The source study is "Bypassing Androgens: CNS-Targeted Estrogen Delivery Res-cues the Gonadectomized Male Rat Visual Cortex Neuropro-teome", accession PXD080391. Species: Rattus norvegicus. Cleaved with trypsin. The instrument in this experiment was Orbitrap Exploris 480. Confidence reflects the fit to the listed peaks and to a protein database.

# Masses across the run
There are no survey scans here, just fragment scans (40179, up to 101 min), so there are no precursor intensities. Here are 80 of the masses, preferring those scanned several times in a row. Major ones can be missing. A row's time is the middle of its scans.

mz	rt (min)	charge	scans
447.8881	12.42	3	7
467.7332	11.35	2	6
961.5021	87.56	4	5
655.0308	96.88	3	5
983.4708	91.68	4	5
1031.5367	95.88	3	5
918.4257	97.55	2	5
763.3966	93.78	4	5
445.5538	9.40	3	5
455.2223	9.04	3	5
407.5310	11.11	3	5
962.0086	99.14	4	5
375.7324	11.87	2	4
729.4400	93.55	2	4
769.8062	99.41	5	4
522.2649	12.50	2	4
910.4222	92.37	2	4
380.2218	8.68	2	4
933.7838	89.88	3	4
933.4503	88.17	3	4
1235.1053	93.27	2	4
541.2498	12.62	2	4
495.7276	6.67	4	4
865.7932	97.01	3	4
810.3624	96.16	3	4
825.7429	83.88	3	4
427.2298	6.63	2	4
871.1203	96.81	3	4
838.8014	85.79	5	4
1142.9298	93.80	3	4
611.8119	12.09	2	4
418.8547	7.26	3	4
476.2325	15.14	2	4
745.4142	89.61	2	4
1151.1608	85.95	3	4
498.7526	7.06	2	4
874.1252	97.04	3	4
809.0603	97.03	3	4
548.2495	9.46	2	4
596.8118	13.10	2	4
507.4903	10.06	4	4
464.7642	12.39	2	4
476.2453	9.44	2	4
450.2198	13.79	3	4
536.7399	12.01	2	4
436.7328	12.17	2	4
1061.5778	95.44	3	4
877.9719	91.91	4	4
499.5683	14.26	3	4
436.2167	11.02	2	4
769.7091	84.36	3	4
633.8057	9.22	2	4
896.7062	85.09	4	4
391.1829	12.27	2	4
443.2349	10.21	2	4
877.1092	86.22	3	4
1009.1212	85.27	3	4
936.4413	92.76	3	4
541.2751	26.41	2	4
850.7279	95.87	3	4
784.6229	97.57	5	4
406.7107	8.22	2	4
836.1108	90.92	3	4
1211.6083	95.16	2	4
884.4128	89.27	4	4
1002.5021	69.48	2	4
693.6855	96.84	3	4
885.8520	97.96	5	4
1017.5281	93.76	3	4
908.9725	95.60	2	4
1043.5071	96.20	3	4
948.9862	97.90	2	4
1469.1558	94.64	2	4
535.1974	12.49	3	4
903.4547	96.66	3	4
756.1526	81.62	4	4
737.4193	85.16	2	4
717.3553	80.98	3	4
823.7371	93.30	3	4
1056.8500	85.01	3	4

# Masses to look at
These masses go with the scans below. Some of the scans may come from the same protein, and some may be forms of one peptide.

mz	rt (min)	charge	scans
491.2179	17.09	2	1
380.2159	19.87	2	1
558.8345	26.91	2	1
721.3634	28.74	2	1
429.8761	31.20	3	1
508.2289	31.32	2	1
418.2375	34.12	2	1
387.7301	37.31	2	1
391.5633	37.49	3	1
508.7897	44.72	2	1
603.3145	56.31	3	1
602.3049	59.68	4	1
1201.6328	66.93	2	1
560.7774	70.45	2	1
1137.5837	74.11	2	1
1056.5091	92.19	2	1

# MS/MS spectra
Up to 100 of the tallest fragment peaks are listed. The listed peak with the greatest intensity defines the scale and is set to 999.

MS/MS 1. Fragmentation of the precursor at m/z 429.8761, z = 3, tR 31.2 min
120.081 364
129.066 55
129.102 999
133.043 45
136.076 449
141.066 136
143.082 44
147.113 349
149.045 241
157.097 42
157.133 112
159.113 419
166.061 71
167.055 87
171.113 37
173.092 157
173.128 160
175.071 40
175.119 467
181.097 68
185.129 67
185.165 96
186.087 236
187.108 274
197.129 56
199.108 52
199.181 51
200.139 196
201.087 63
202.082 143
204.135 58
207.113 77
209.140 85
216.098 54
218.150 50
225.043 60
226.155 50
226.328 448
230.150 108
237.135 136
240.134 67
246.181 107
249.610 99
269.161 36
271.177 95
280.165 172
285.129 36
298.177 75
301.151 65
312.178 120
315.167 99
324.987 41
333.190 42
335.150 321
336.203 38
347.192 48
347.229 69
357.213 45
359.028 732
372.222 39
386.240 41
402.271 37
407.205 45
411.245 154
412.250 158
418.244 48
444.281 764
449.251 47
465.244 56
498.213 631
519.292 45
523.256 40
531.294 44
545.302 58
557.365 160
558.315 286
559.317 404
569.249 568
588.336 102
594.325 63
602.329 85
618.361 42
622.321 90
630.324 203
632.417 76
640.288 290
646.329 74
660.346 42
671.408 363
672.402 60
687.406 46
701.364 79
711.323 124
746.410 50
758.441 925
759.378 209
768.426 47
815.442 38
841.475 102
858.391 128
Putative peptide: EATKFAAAYC(cam)R, 99%
From: Pyruvate dehydrogenase E1 component subunit alpha, somatic form, mitochondrial (Pdha1, P26284)
Explained peaks:
  175.119 y1
  335.150 y2
  498.213 y3
  249.610 y3 2+
  569.249 y4
  285.129 y4 2+
  640.288 y5
  711.323 y6
  858.391 y7
  201.087 b2
  630.324 b6-H2O
  701.364 b7-H2O
  173.092 a2
  418.244 internal KFAA
  120.081 imm F
  133.043 imm C(cam)
  136.076 imm Y

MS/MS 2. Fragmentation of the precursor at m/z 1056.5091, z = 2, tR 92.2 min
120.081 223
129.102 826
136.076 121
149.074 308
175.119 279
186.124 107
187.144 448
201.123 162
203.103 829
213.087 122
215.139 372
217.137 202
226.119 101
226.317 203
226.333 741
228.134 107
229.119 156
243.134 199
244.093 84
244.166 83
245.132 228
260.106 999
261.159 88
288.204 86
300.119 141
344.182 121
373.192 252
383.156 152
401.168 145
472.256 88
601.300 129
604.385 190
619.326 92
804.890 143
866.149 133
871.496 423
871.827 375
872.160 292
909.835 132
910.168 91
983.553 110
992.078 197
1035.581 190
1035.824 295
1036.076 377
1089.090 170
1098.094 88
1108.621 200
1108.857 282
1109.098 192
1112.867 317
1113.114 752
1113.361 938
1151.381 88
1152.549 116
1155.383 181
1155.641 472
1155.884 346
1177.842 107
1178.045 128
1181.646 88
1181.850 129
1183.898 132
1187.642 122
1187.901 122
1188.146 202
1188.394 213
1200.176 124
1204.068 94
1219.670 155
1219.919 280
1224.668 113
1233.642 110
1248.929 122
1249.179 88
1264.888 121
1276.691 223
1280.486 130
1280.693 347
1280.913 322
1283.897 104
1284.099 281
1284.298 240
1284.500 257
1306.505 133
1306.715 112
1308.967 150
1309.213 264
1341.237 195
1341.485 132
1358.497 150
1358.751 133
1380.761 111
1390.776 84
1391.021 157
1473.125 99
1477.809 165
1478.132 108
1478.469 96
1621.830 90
Putative peptide: MIVQEMYKEFPDLGEVPS, 90%
From: NCK interacting protein with SH3 domain (Nckipsd, D3ZWX4)
Explained peaks:
  203.103 y2
  245.132 b2
  472.256 b4
  601.300 b5
  1152.549 b9
  217.137 a2
  120.081 imm F
  136.076 imm Y

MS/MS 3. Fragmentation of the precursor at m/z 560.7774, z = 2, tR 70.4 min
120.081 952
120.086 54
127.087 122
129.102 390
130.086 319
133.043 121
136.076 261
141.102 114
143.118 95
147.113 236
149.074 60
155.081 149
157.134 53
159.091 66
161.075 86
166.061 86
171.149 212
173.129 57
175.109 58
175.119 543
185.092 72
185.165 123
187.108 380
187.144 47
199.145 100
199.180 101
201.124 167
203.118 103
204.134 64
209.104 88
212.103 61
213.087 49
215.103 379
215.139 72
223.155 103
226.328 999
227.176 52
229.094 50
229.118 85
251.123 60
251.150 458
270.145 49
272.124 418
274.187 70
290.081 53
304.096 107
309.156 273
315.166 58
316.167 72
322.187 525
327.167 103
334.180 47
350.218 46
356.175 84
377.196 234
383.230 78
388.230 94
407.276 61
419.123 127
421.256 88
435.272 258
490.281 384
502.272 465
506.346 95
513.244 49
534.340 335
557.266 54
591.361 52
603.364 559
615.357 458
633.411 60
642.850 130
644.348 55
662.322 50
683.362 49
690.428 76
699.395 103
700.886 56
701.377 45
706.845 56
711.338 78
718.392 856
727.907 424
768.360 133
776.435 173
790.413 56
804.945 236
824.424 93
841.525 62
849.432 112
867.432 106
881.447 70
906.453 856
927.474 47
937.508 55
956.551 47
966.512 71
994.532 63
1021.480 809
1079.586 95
Putative peptide: VDGMDILCVR, 99%
From: Pyruvate dehydrogenase E1 component subunit alpha, somatic form, mitochondrial (Pdha1, P26284)
Explained peaks:
  175.119 y1
  274.187 y2
  377.196 y3
  490.281 y4
  603.364 y5
  718.392 y6
  849.432 y7
  906.453 y8
  1021.480 y9
  215.103 b2
  272.124 b3
  187.108 a2
  304.096 internal DGM
  316.167 internal LCV
  419.123 internal DGMD

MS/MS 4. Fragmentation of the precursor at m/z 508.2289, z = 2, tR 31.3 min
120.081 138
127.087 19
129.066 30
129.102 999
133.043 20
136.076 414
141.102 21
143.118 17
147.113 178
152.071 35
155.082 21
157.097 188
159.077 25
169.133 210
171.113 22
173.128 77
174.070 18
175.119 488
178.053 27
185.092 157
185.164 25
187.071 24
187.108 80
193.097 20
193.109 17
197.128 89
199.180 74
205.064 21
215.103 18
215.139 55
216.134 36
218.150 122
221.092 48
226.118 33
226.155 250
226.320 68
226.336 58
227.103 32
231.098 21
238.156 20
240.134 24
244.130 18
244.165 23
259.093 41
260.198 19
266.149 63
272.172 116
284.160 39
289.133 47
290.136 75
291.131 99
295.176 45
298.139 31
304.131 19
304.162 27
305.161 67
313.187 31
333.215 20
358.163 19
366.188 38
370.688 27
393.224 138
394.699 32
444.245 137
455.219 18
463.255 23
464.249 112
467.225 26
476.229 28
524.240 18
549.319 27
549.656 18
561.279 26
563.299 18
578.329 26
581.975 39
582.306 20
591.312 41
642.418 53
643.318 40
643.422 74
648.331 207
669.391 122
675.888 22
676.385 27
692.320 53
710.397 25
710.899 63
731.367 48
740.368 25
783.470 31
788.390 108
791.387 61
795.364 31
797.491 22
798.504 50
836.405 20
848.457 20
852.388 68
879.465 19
Putative peptide: YGM(ox)GTSVER, 99%
From: Pyruvate dehydrogenase E1 component subunit alpha, somatic form, mitochondrial (Pdha1, P26284)
Explained peaks:
  175.119 y1
  304.162 y2
  591.312 y5
  648.331 y6
  795.364 y7
  852.388 y8
  221.092 b2
  731.367 y7-CH4SO
  788.390 y8-CH4SO
  304.131 b3-CH4SO
  193.097 a2
  476.229 p-CH4SO 2+
  136.076 imm Y

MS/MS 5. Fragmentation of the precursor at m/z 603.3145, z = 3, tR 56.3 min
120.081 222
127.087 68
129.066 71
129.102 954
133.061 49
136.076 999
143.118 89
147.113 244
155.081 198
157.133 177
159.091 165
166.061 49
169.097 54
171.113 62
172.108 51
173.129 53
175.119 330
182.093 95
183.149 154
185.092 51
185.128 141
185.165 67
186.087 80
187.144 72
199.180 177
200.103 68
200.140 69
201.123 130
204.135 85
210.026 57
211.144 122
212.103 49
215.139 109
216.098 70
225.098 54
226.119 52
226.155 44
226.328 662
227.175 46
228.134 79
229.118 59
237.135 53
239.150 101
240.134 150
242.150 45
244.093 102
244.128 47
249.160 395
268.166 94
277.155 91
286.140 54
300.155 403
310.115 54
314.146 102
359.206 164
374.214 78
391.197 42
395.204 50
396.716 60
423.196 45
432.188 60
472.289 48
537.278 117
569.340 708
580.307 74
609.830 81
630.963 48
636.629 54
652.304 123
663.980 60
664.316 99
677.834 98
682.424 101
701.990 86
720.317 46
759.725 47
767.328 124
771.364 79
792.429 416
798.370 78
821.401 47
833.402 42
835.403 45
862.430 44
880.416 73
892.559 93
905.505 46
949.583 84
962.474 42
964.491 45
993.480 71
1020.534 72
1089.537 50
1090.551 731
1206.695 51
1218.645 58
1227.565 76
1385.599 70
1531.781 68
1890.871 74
Putative peptide: YLNAQKPLLDDSQFR, 99%
From: Carnitine O-palmitoyltransferase 2, mitochondrial (Cpt2, P18886)
Explained peaks:
  175.119 y1
  537.278 y4
  652.304 y5
  767.328 y6
  880.416 y7
  1090.551 y9
  1218.645 y10
  609.830 y10 2+
  1531.781 y13
  277.155 b2
  391.197 b3
  249.160 a2
  314.146 internal NAQ
  120.081 imm F
  136.076 imm Y
Further peaks fit a co-eluting peptide: LADLPGNYITK/2 at m/z 602.83, with y1 147.113, b2 185.128, b3 300.155, y7 792.429, y8 905.505, y9 1020.534

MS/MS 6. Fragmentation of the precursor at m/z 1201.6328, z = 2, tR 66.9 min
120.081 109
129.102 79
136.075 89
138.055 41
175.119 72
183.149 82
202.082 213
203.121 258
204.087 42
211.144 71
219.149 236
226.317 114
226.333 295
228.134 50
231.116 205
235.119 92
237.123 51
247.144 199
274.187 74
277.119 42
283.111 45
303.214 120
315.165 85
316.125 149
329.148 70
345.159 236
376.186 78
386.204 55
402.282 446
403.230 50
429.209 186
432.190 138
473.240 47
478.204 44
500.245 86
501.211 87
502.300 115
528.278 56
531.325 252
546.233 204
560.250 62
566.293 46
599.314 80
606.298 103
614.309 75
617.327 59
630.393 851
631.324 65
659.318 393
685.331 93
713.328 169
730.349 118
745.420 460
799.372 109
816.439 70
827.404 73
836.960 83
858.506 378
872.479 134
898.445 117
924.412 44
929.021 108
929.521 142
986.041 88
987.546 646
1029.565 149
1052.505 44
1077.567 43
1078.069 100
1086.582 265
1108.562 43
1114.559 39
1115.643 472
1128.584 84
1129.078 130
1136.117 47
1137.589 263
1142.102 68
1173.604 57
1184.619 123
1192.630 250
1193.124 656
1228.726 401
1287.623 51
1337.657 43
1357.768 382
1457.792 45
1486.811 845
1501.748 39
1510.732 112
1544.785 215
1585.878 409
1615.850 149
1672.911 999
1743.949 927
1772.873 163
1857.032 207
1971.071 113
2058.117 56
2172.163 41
Putative peptide: MVNSNLASVEELKEIDVEVRK, 99%
From: Pyruvate dehydrogenase E1 component subunit alpha, somatic form, mitochondrial (Pdha1, P26284)
Explained peaks:
  303.214 y2
  402.282 y3
  531.325 y4
  630.393 y5
  745.420 y6
  858.506 y7
  987.546 y8
  1115.643 y9
  1228.726 y10
  1357.768 y11
  1486.811 y12
  1585.878 y13
  1672.911 y14
  836.960 y14 2+
  1743.949 y15
  872.479 y15 2+
  1857.032 y16
  929.021 y16 2+
  1971.071 y17
  986.041 y17 2+
  2058.117 y18
  1029.565 y18 2+
  2172.163 y19
  1086.582 y19 2+
  1136.117 y20 2+
  231.116 b2
  345.159 b3
  432.190 b4
  546.233 b5
  659.318 b6
  730.349 b7
  1287.623 b12
  1772.873 b16
  1128.584 b20 2+
  129.102 y1-H2O
  1077.567 y19-H2O 2+
  1078.069 y19-NH3 2+
  713.328 b7-NH3
  799.372 b8-H2O
  898.445 b9-H2O
  203.121 a2
  631.324 a6
  1192.630 p-H2O 2+
  1193.124 p-NH3 2+
  202.082 internal NS
  228.134 internal NL
  315.165 internal SNL
  316.125 internal NSN
  386.204 internal SNLA
  429.209 internal NSNL
  929.521 y16 2+ isotope
  1129.078 b20 2+ isotope
Further peaks fit a co-eluting peptide: VFEPLPHENKPLTLSSYQTDKEKHDELTYF/3 at m/z 1202.60, with b2 247.144, y2 329.148, b3 376.186, b4 473.240, y7 924.412, y8 1052.505

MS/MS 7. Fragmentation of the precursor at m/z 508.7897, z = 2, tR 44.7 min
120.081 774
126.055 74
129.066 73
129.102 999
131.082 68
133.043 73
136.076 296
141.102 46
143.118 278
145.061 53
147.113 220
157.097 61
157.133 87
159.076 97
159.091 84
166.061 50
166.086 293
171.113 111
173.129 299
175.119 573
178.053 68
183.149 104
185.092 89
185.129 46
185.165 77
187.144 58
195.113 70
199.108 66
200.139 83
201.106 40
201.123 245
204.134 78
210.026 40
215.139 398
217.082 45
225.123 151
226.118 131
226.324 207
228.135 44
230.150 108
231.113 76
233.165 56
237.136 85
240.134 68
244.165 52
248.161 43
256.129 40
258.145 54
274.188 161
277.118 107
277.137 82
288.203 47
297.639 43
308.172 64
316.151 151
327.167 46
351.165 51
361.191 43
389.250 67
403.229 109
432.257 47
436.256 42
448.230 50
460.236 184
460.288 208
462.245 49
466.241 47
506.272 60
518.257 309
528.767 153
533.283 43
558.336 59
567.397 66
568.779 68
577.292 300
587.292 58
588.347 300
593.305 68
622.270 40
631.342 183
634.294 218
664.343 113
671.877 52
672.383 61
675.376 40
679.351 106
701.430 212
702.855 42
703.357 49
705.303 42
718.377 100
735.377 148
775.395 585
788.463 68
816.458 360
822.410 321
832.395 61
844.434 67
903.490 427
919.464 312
Putative peptide: LSDLQATLR, 99%
From: NCK interacting protein with SH3 domain (Nckipsd, D3ZWX4)
Explained peaks:
  175.119 y1
  288.203 y2
  389.250 y3
  460.288 y4
  588.347 y5
  701.430 y6
  816.458 y7
  903.490 y8
  201.123 b2
  316.151 b3
  173.129 a2
Further peaks fit a co-eluting peptide: ELGSLDEVR/2 at m/z 509.26, with y2 274.188, y3 403.229, y4 518.257, y5 631.342, y6 718.377, y7 775.395

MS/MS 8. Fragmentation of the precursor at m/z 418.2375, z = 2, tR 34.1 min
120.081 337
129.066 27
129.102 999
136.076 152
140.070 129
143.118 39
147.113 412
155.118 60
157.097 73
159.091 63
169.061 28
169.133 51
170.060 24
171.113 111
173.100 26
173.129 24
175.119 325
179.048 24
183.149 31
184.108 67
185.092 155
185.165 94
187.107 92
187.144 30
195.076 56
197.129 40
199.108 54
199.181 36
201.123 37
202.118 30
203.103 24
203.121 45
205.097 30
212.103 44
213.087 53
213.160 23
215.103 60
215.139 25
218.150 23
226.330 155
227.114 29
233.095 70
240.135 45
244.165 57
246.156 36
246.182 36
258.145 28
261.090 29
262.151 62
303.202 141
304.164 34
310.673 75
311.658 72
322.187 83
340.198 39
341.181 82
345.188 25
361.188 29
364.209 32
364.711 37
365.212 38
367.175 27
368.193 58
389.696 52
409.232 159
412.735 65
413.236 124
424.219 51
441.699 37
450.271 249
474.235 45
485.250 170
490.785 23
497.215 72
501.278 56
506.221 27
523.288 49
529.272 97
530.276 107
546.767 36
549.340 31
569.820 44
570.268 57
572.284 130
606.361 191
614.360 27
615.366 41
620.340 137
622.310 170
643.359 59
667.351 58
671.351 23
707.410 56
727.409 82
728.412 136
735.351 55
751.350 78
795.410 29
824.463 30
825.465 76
Putative peptide: QTGVFGVK, 99%
From: Active breakpoint cluster region-related protein (Abr, A0A0G2JTR4) (or a close relative)
Explained peaks:
  147.113 y1
  246.182 y2
  303.202 y3
  450.271 y4
  549.340 y5
  606.361 y6
  707.410 y7
  129.102 y1-H2O
  212.103 b2-H2O
  213.087 b2-NH3
  368.193 b4-H2O
  572.284 b6-H2O
  671.351 b7-H2O
  202.118 a2
  409.232 p-H2O 2+
  240.135 internal TGV-H2O
  258.145 internal TGV
  304.164 internal GVF
  361.188 internal GVFG
  120.081 imm F
Further peaks fit a co-eluting peptide: SRTPSLPTPPTREPK/4 at m/z 416.73, with y2 244.165, b3 345.188, b5 529.272, y6 727.409, y7 824.463

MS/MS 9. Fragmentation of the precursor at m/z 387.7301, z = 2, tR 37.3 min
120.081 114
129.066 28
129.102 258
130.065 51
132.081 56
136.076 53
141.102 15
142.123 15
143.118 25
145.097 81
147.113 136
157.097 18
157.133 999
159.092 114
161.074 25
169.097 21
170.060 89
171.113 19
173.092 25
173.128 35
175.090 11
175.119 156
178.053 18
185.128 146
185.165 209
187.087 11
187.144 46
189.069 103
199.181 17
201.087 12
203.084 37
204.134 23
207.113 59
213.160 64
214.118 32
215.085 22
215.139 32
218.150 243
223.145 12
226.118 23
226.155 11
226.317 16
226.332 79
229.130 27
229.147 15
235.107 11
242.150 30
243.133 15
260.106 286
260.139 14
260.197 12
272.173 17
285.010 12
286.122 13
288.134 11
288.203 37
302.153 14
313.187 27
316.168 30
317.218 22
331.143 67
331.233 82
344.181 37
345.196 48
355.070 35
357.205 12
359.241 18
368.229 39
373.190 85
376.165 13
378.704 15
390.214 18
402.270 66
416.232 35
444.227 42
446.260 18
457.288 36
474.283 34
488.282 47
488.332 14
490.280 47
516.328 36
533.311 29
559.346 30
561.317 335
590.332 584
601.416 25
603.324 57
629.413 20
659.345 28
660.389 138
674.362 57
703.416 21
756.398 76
Putative peptide: AIGMALAK, 99%
From: Methylglutaconyl-CoA hydratase, mitochondrial (Auh, F1LU71)
Explained peaks:
  147.113 y1
  218.150 y2
  331.233 y3
  402.270 y4
  533.311 y5
  590.332 y6
  703.416 y7
  185.128 b2
  242.150 b3
  373.190 b4
  444.227 b5
  129.102 y1-H2O
  157.133 a2
  345.196 a4
  416.232 a5
  260.106 internal GMA
  302.153 internal IGM
  316.168 internal MAL

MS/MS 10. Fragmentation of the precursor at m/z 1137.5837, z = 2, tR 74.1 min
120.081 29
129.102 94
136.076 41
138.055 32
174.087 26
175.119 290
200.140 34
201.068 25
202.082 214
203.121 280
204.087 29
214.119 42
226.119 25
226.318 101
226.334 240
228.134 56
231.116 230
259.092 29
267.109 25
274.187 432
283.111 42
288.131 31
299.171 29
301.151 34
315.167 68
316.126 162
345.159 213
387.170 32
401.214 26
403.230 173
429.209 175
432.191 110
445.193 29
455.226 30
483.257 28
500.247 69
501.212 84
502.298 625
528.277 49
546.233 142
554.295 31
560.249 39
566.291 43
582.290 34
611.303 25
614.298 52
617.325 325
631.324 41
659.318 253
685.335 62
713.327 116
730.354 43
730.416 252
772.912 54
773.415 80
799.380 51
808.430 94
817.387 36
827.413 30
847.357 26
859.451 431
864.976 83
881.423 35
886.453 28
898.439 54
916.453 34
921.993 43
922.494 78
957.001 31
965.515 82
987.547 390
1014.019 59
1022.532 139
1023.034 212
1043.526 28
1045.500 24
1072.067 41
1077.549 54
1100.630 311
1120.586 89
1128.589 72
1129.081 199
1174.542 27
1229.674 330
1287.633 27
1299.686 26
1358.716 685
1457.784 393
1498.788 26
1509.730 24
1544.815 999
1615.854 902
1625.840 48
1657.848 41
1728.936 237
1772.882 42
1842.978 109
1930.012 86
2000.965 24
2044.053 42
Against scan 6, the neutral mass is about 128.10 Da lighter. Shared peaks include scan 6's b2, b3, b4, b5, b6, b7, b12 and b16. Shifted by that mass: scan 6's y2 to 175.119 (y1 here), y3 to 274.187 (y2 here), y4 to 403.230 (y3 here), y5 to 502.298 (y4 here), y6 to 617.325 (y5 here).
Putative peptide: MVNSNLASVEELKEIDVEVR, 99%
From: Pyruvate dehydrogenase E1 component subunit alpha, somatic form, mitochondrial (Pdha1, P26284)
Explained peaks:
  175.119 y1
  274.187 y2
  403.230 y3
  502.298 y4
  617.325 y5
  730.416 y6
  859.451 y7
  987.547 y8
  1100.630 y9
  1229.674 y10
  1358.716 y11
  1457.784 y12
  1544.815 y13
  772.912 y13 2+
  1615.854 y14
  808.430 y14 2+
  1728.936 y15
  864.976 y15 2+
  1842.978 y16
  921.993 y16 2+
  1930.012 y17
  965.515 y17 2+
  2044.053 y18
  1022.532 y18 2+
  1072.067 y19 2+
  231.116 b2
  345.159 b3
  432.191 b4
  546.233 b5
  659.318 b6
  730.354 b7
  817.387 b8
  916.453 b9
  1045.500 b10
  1174.542 b11
  1287.633 b12
  1657.848 b15
  1772.882 b16
  957.001 y17-NH3 2+
  1014.019 y18-NH3 2+
  713.327 b7-NH3
  799.380 b8-H2O
  898.439 b9-H2O
  203.121 a2
  631.324 a6
  1128.589 p-H2O 2+
  1129.081 p-NH3 2+
  174.087 internal NS-CO
  200.140 internal NL-CO
  202.082 internal NS
  214.119 internal VN
  228.134 internal NL
  259.092 internal EE
  299.171 internal NLA
  301.151 internal VNS
  315.167 internal SNL
  316.126 internal NSN
  429.209 internal NSNL
  445.193 internal SVEE
  773.415 y13 2+ isotope
  922.494 y16 2+ isotope
  1023.034 y18 2+ isotope

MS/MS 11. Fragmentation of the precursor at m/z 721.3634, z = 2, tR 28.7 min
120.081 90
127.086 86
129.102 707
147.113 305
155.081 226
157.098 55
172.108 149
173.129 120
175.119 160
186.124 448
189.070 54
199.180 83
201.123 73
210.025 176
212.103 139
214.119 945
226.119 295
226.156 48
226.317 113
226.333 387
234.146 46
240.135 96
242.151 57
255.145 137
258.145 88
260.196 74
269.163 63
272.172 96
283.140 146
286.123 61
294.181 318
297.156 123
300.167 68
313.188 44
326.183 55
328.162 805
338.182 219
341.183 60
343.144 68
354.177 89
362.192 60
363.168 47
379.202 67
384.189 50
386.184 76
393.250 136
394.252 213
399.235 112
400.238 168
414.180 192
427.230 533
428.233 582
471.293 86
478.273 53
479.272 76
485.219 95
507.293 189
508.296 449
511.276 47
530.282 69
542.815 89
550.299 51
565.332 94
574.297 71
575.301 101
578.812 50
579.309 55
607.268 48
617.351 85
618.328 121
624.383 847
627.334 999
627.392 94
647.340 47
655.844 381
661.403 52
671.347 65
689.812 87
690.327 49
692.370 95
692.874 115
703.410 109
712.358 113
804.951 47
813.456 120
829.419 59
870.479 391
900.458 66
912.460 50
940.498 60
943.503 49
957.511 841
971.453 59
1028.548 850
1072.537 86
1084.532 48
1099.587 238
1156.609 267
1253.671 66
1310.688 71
Putative peptide: MGPGAASGGERPNLK, 99%
From: Ras-related protein Rab-1B (Rab1b, P10536)
Explained peaks:
  147.113 y1
  260.196 y2
  471.293 y4
  627.392 y5
  813.456 y7
  870.479 y8
  957.511 y9
  1028.548 y10
  1099.587 y11
  550.299 y11 2+
  1156.609 y12
  578.812 y12 2+
  1253.671 y13
  627.334 y13 2+
  1310.688 y14
  655.844 y14 2+
  189.070 b2
  286.123 b3
  343.144 b4
  414.180 b5
  485.219 b6
  129.102 y1-H2O
  427.230 y8-NH3 2+
  618.328 y13-H2O 2+
  386.184 a5
  712.358 p-H2O 2+
  212.103 internal GPG
  226.119 internal PGA
  283.140 internal GPGA
  297.156 internal PGAA
  384.189 internal PGAAS
  579.309 y12 2+ isotope

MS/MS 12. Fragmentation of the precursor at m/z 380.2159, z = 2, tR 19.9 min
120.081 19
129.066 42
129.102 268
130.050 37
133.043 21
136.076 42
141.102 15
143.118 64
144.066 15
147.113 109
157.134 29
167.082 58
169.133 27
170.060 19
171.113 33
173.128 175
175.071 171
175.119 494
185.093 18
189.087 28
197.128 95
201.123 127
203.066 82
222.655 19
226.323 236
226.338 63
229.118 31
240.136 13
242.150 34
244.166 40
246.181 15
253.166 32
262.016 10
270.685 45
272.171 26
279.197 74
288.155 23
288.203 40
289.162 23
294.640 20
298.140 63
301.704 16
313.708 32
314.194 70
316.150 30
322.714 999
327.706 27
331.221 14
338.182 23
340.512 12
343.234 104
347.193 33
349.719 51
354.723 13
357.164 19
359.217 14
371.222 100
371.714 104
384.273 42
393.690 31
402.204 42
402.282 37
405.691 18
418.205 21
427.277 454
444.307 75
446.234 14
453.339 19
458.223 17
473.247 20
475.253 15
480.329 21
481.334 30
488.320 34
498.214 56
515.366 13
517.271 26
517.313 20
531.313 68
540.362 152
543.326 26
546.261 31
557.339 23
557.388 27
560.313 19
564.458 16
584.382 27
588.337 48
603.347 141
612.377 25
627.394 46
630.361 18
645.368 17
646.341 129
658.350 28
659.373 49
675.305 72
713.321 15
Putative peptide: IDSTPVK, 90%
From: Ras-related protein Rab-1B (Rab1b, P10536)
Explained peaks:
  147.113 y1
  246.181 y2
  343.234 y3
  531.313 y5
  646.341 y6
  229.118 b2
  316.150 b3
  129.102 y1-H2O
  298.140 b3-H2O
  201.123 a2
  288.155 a3

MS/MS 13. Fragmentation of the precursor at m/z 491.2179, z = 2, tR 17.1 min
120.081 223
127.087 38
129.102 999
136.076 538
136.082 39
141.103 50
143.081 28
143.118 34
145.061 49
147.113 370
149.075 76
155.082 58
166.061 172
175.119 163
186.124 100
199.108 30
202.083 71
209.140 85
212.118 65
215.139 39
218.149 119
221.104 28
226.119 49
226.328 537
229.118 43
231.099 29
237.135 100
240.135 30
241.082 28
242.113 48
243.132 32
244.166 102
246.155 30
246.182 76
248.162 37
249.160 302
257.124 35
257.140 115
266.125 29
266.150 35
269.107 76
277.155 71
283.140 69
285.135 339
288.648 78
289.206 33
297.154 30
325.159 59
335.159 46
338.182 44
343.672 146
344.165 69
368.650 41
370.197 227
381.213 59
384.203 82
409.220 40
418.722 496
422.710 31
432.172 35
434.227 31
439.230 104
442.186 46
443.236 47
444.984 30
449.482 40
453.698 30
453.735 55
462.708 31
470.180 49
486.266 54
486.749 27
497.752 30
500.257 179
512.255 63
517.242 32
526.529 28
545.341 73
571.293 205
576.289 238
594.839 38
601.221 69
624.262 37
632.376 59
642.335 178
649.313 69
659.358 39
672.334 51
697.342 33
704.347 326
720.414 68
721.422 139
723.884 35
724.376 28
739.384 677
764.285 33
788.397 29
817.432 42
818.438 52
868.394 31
Putative peptide: GGSMHMYAK, 90%
From: Pyruvate dehydrogenase E1 component subunit alpha, somatic form, mitochondrial (Pdha1, P26284) (or a close relative)
Explained peaks:
  147.113 y1
  218.149 y2
  381.213 y3
  512.255 y4
  649.313 y5
  325.159 y5 2+
  462.708 y8 2+
  202.083 b3
  470.180 b5
  601.221 b6
  764.285 b7
  129.102 y1-H2O
  453.698 y8-H2O 2+
  442.186 a5
  136.076 imm Y

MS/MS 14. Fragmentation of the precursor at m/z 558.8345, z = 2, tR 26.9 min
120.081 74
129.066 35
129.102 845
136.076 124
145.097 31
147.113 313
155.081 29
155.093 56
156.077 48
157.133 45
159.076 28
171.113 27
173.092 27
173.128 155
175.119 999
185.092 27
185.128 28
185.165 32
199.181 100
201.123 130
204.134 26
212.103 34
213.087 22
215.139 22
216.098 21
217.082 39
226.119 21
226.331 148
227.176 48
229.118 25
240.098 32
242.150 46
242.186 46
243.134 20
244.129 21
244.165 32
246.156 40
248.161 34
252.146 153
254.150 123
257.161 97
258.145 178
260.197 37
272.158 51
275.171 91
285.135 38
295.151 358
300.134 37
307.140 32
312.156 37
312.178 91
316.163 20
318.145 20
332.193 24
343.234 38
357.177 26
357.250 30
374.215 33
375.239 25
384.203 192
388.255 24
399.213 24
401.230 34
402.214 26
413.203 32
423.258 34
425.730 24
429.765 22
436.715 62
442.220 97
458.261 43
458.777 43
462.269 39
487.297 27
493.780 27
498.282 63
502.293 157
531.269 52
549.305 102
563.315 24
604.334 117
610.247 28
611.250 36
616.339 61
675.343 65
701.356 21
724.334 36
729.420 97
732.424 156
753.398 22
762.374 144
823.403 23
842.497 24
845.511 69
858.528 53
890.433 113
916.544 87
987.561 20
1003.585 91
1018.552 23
Putative peptide: ISALKSEIQK, 99%
From: Active breakpoint cluster region-related protein (Abr, A0A0G2JTR4)
Explained peaks:
  147.113 y1
  275.171 y2
  388.255 y3
  604.334 y5
  732.424 y6
  845.511 y7
  423.258 y7 2+
  916.544 y8
  458.777 y8 2+
  1003.585 y9
  502.293 y9 2+
  201.123 b2
  272.158 b3
  729.420 b7
  842.497 b8
  129.102 y1-H2O
  257.161 y2-H2O
  258.145 y2-NH3
  493.780 y9-NH3 2+
  254.150 b3-H2O
  173.128 a2
  244.165 a3
  458.261 internal LKSE

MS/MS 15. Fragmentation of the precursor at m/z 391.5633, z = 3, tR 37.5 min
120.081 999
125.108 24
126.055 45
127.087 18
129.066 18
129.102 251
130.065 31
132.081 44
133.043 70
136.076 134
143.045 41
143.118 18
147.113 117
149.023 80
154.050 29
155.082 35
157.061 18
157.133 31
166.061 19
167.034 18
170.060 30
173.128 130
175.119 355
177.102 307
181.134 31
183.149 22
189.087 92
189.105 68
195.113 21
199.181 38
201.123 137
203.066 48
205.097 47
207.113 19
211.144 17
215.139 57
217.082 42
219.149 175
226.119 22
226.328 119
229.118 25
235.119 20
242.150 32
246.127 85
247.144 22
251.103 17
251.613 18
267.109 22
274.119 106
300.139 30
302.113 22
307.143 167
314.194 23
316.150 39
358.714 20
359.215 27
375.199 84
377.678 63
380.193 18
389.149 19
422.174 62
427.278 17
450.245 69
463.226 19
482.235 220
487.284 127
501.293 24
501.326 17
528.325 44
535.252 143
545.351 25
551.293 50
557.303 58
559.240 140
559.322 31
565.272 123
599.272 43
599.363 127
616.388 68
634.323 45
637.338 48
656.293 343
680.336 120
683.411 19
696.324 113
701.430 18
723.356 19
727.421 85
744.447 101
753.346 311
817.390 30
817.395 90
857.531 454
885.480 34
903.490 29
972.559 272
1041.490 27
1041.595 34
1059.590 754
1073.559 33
Against scan 7, this peptide measures about 156.10 Da heavier. Recurring here: scan 7's b2, b3 and y1. Shifted by that mass: scan 7's y3 to 545.351 (y4 here), y4 to 616.388 (y5 here), y5 to 744.447 (y6 here), y6 to 857.531 (y7 here), y7 to 972.559 (y8 here).
Putative peptide: LSDLQATLRR, 99%
From: NCK interacting protein with SH3 domain (Nckipsd, D3ZWX4)
Explained peaks:
  175.119 y1
  545.351 y4
  616.388 y5
  744.447 y6
  857.531 y7
  972.559 y8
  1059.590 y9
  201.123 b2
  316.150 b3
  314.194 y2-NH3
  427.278 y3-NH3
  528.325 y4-NH3
  599.363 y5-NH3
  727.421 y6-NH3
  173.128 a2

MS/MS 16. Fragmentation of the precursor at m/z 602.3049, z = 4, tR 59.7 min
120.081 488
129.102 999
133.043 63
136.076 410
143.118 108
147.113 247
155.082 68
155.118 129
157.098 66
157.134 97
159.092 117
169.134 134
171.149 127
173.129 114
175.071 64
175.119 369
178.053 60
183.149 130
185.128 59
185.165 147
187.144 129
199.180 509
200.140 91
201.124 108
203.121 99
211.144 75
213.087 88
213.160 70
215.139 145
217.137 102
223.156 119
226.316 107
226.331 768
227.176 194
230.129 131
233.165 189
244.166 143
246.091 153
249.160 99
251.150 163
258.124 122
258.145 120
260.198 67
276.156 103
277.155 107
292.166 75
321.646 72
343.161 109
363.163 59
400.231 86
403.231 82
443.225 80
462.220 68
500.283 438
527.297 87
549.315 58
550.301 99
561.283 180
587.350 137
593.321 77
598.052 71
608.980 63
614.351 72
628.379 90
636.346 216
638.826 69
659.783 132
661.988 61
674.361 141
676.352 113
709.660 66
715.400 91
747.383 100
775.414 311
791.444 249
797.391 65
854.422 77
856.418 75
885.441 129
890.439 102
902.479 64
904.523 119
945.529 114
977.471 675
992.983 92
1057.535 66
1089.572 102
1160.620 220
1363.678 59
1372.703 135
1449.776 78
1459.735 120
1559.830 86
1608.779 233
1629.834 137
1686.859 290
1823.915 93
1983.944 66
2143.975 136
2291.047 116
Putative peptide: DSKDSHTSVTMEALLYKPIDR, 90%
From: Active breakpoint cluster region-related protein (Abr, A0A0G2JTR4)
Explained peaks:
  175.119 y1
  403.231 y3
  500.283 y4
  628.379 y5
  791.444 y6
  904.523 y7
  1449.776 y12
  659.783 b12 2+
  175.071 a2
  598.052 p-NH3 4+
  136.076 imm Y
Further peaks fit a co-eluting peptide: IFC(cam)C(cam)HGGLSPDLQSMEQIRR/4 at m/z 601.79, with y9 1160.620, y11 1372.703, y12 1459.735, y14 1629.834, y15 1686.859, y16 1823.915, y17 1983.944, y18 2143.975, y19 2291.047

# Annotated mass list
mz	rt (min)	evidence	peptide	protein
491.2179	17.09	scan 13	GGSMHMYAK	Pdha1 (or a close relative)
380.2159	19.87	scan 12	IDSTPVK	Rab1b
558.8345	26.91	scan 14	ISALKSEIQK	Abr
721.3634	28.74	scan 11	MGPGAASGGERPNLK	Rab1b
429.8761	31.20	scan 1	EATKFAAAYC(cam)R	Pdha1
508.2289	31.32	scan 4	YGM(ox)GTSVER	Pdha1
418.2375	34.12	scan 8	QTGVFGVK	Abr (or a close relative)
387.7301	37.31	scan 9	AIGMALAK	Auh
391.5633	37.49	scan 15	LSDLQATLRR	Nckipsd
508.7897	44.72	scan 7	LSDLQATLR	Nckipsd
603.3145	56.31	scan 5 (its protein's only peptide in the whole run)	YLNAQKPLLDDSQFR	Cpt2 (rests on one peptide)
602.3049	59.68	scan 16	DSKDSHTSVTMEALLYKPIDR	Abr
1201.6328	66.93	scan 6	MVNSNLASVEELKEIDVEVRK	Pdha1
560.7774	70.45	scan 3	VDGMDILCVR	Pdha1
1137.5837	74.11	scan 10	MVNSNLASVEELKEIDVEVR	Pdha1
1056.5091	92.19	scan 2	MIVQEMYKEFPDLGEVPS	Nckipsd

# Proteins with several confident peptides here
- Scans 1, 3, 4, 6, 10 and 13: 6 peptides of Pyruvate dehydrogenase E1 component subunit alpha, somatic form, mitochondrial (Pdha1, P26284). These scans cover residues 150-158, 227-235, 254-274 and 324-344 of its 390 residues. 1 of the peptides could also come from a close relative.
- Scans 2, 7 and 15: 3 peptides of NCK interacting protein with SH3 domain (Nckipsd, D3ZWX4). These scans cover residues 729-738 and 754-771 of its 771 residues.
- Scans 8, 14 and 16: 3 peptides of Active breakpoint cluster region-related protein (Abr, A0A0G2JTR4). These scans cover residues 222-242, 384-393 and 641-648 of its 859 residues. 1 of the peptides could also come from a close relative.
- Scans 11 and 12: 2 peptides of Ras-related protein Rab-1B (Rab1b, P10536). These scans cover residues 173-194 of its 201 residues.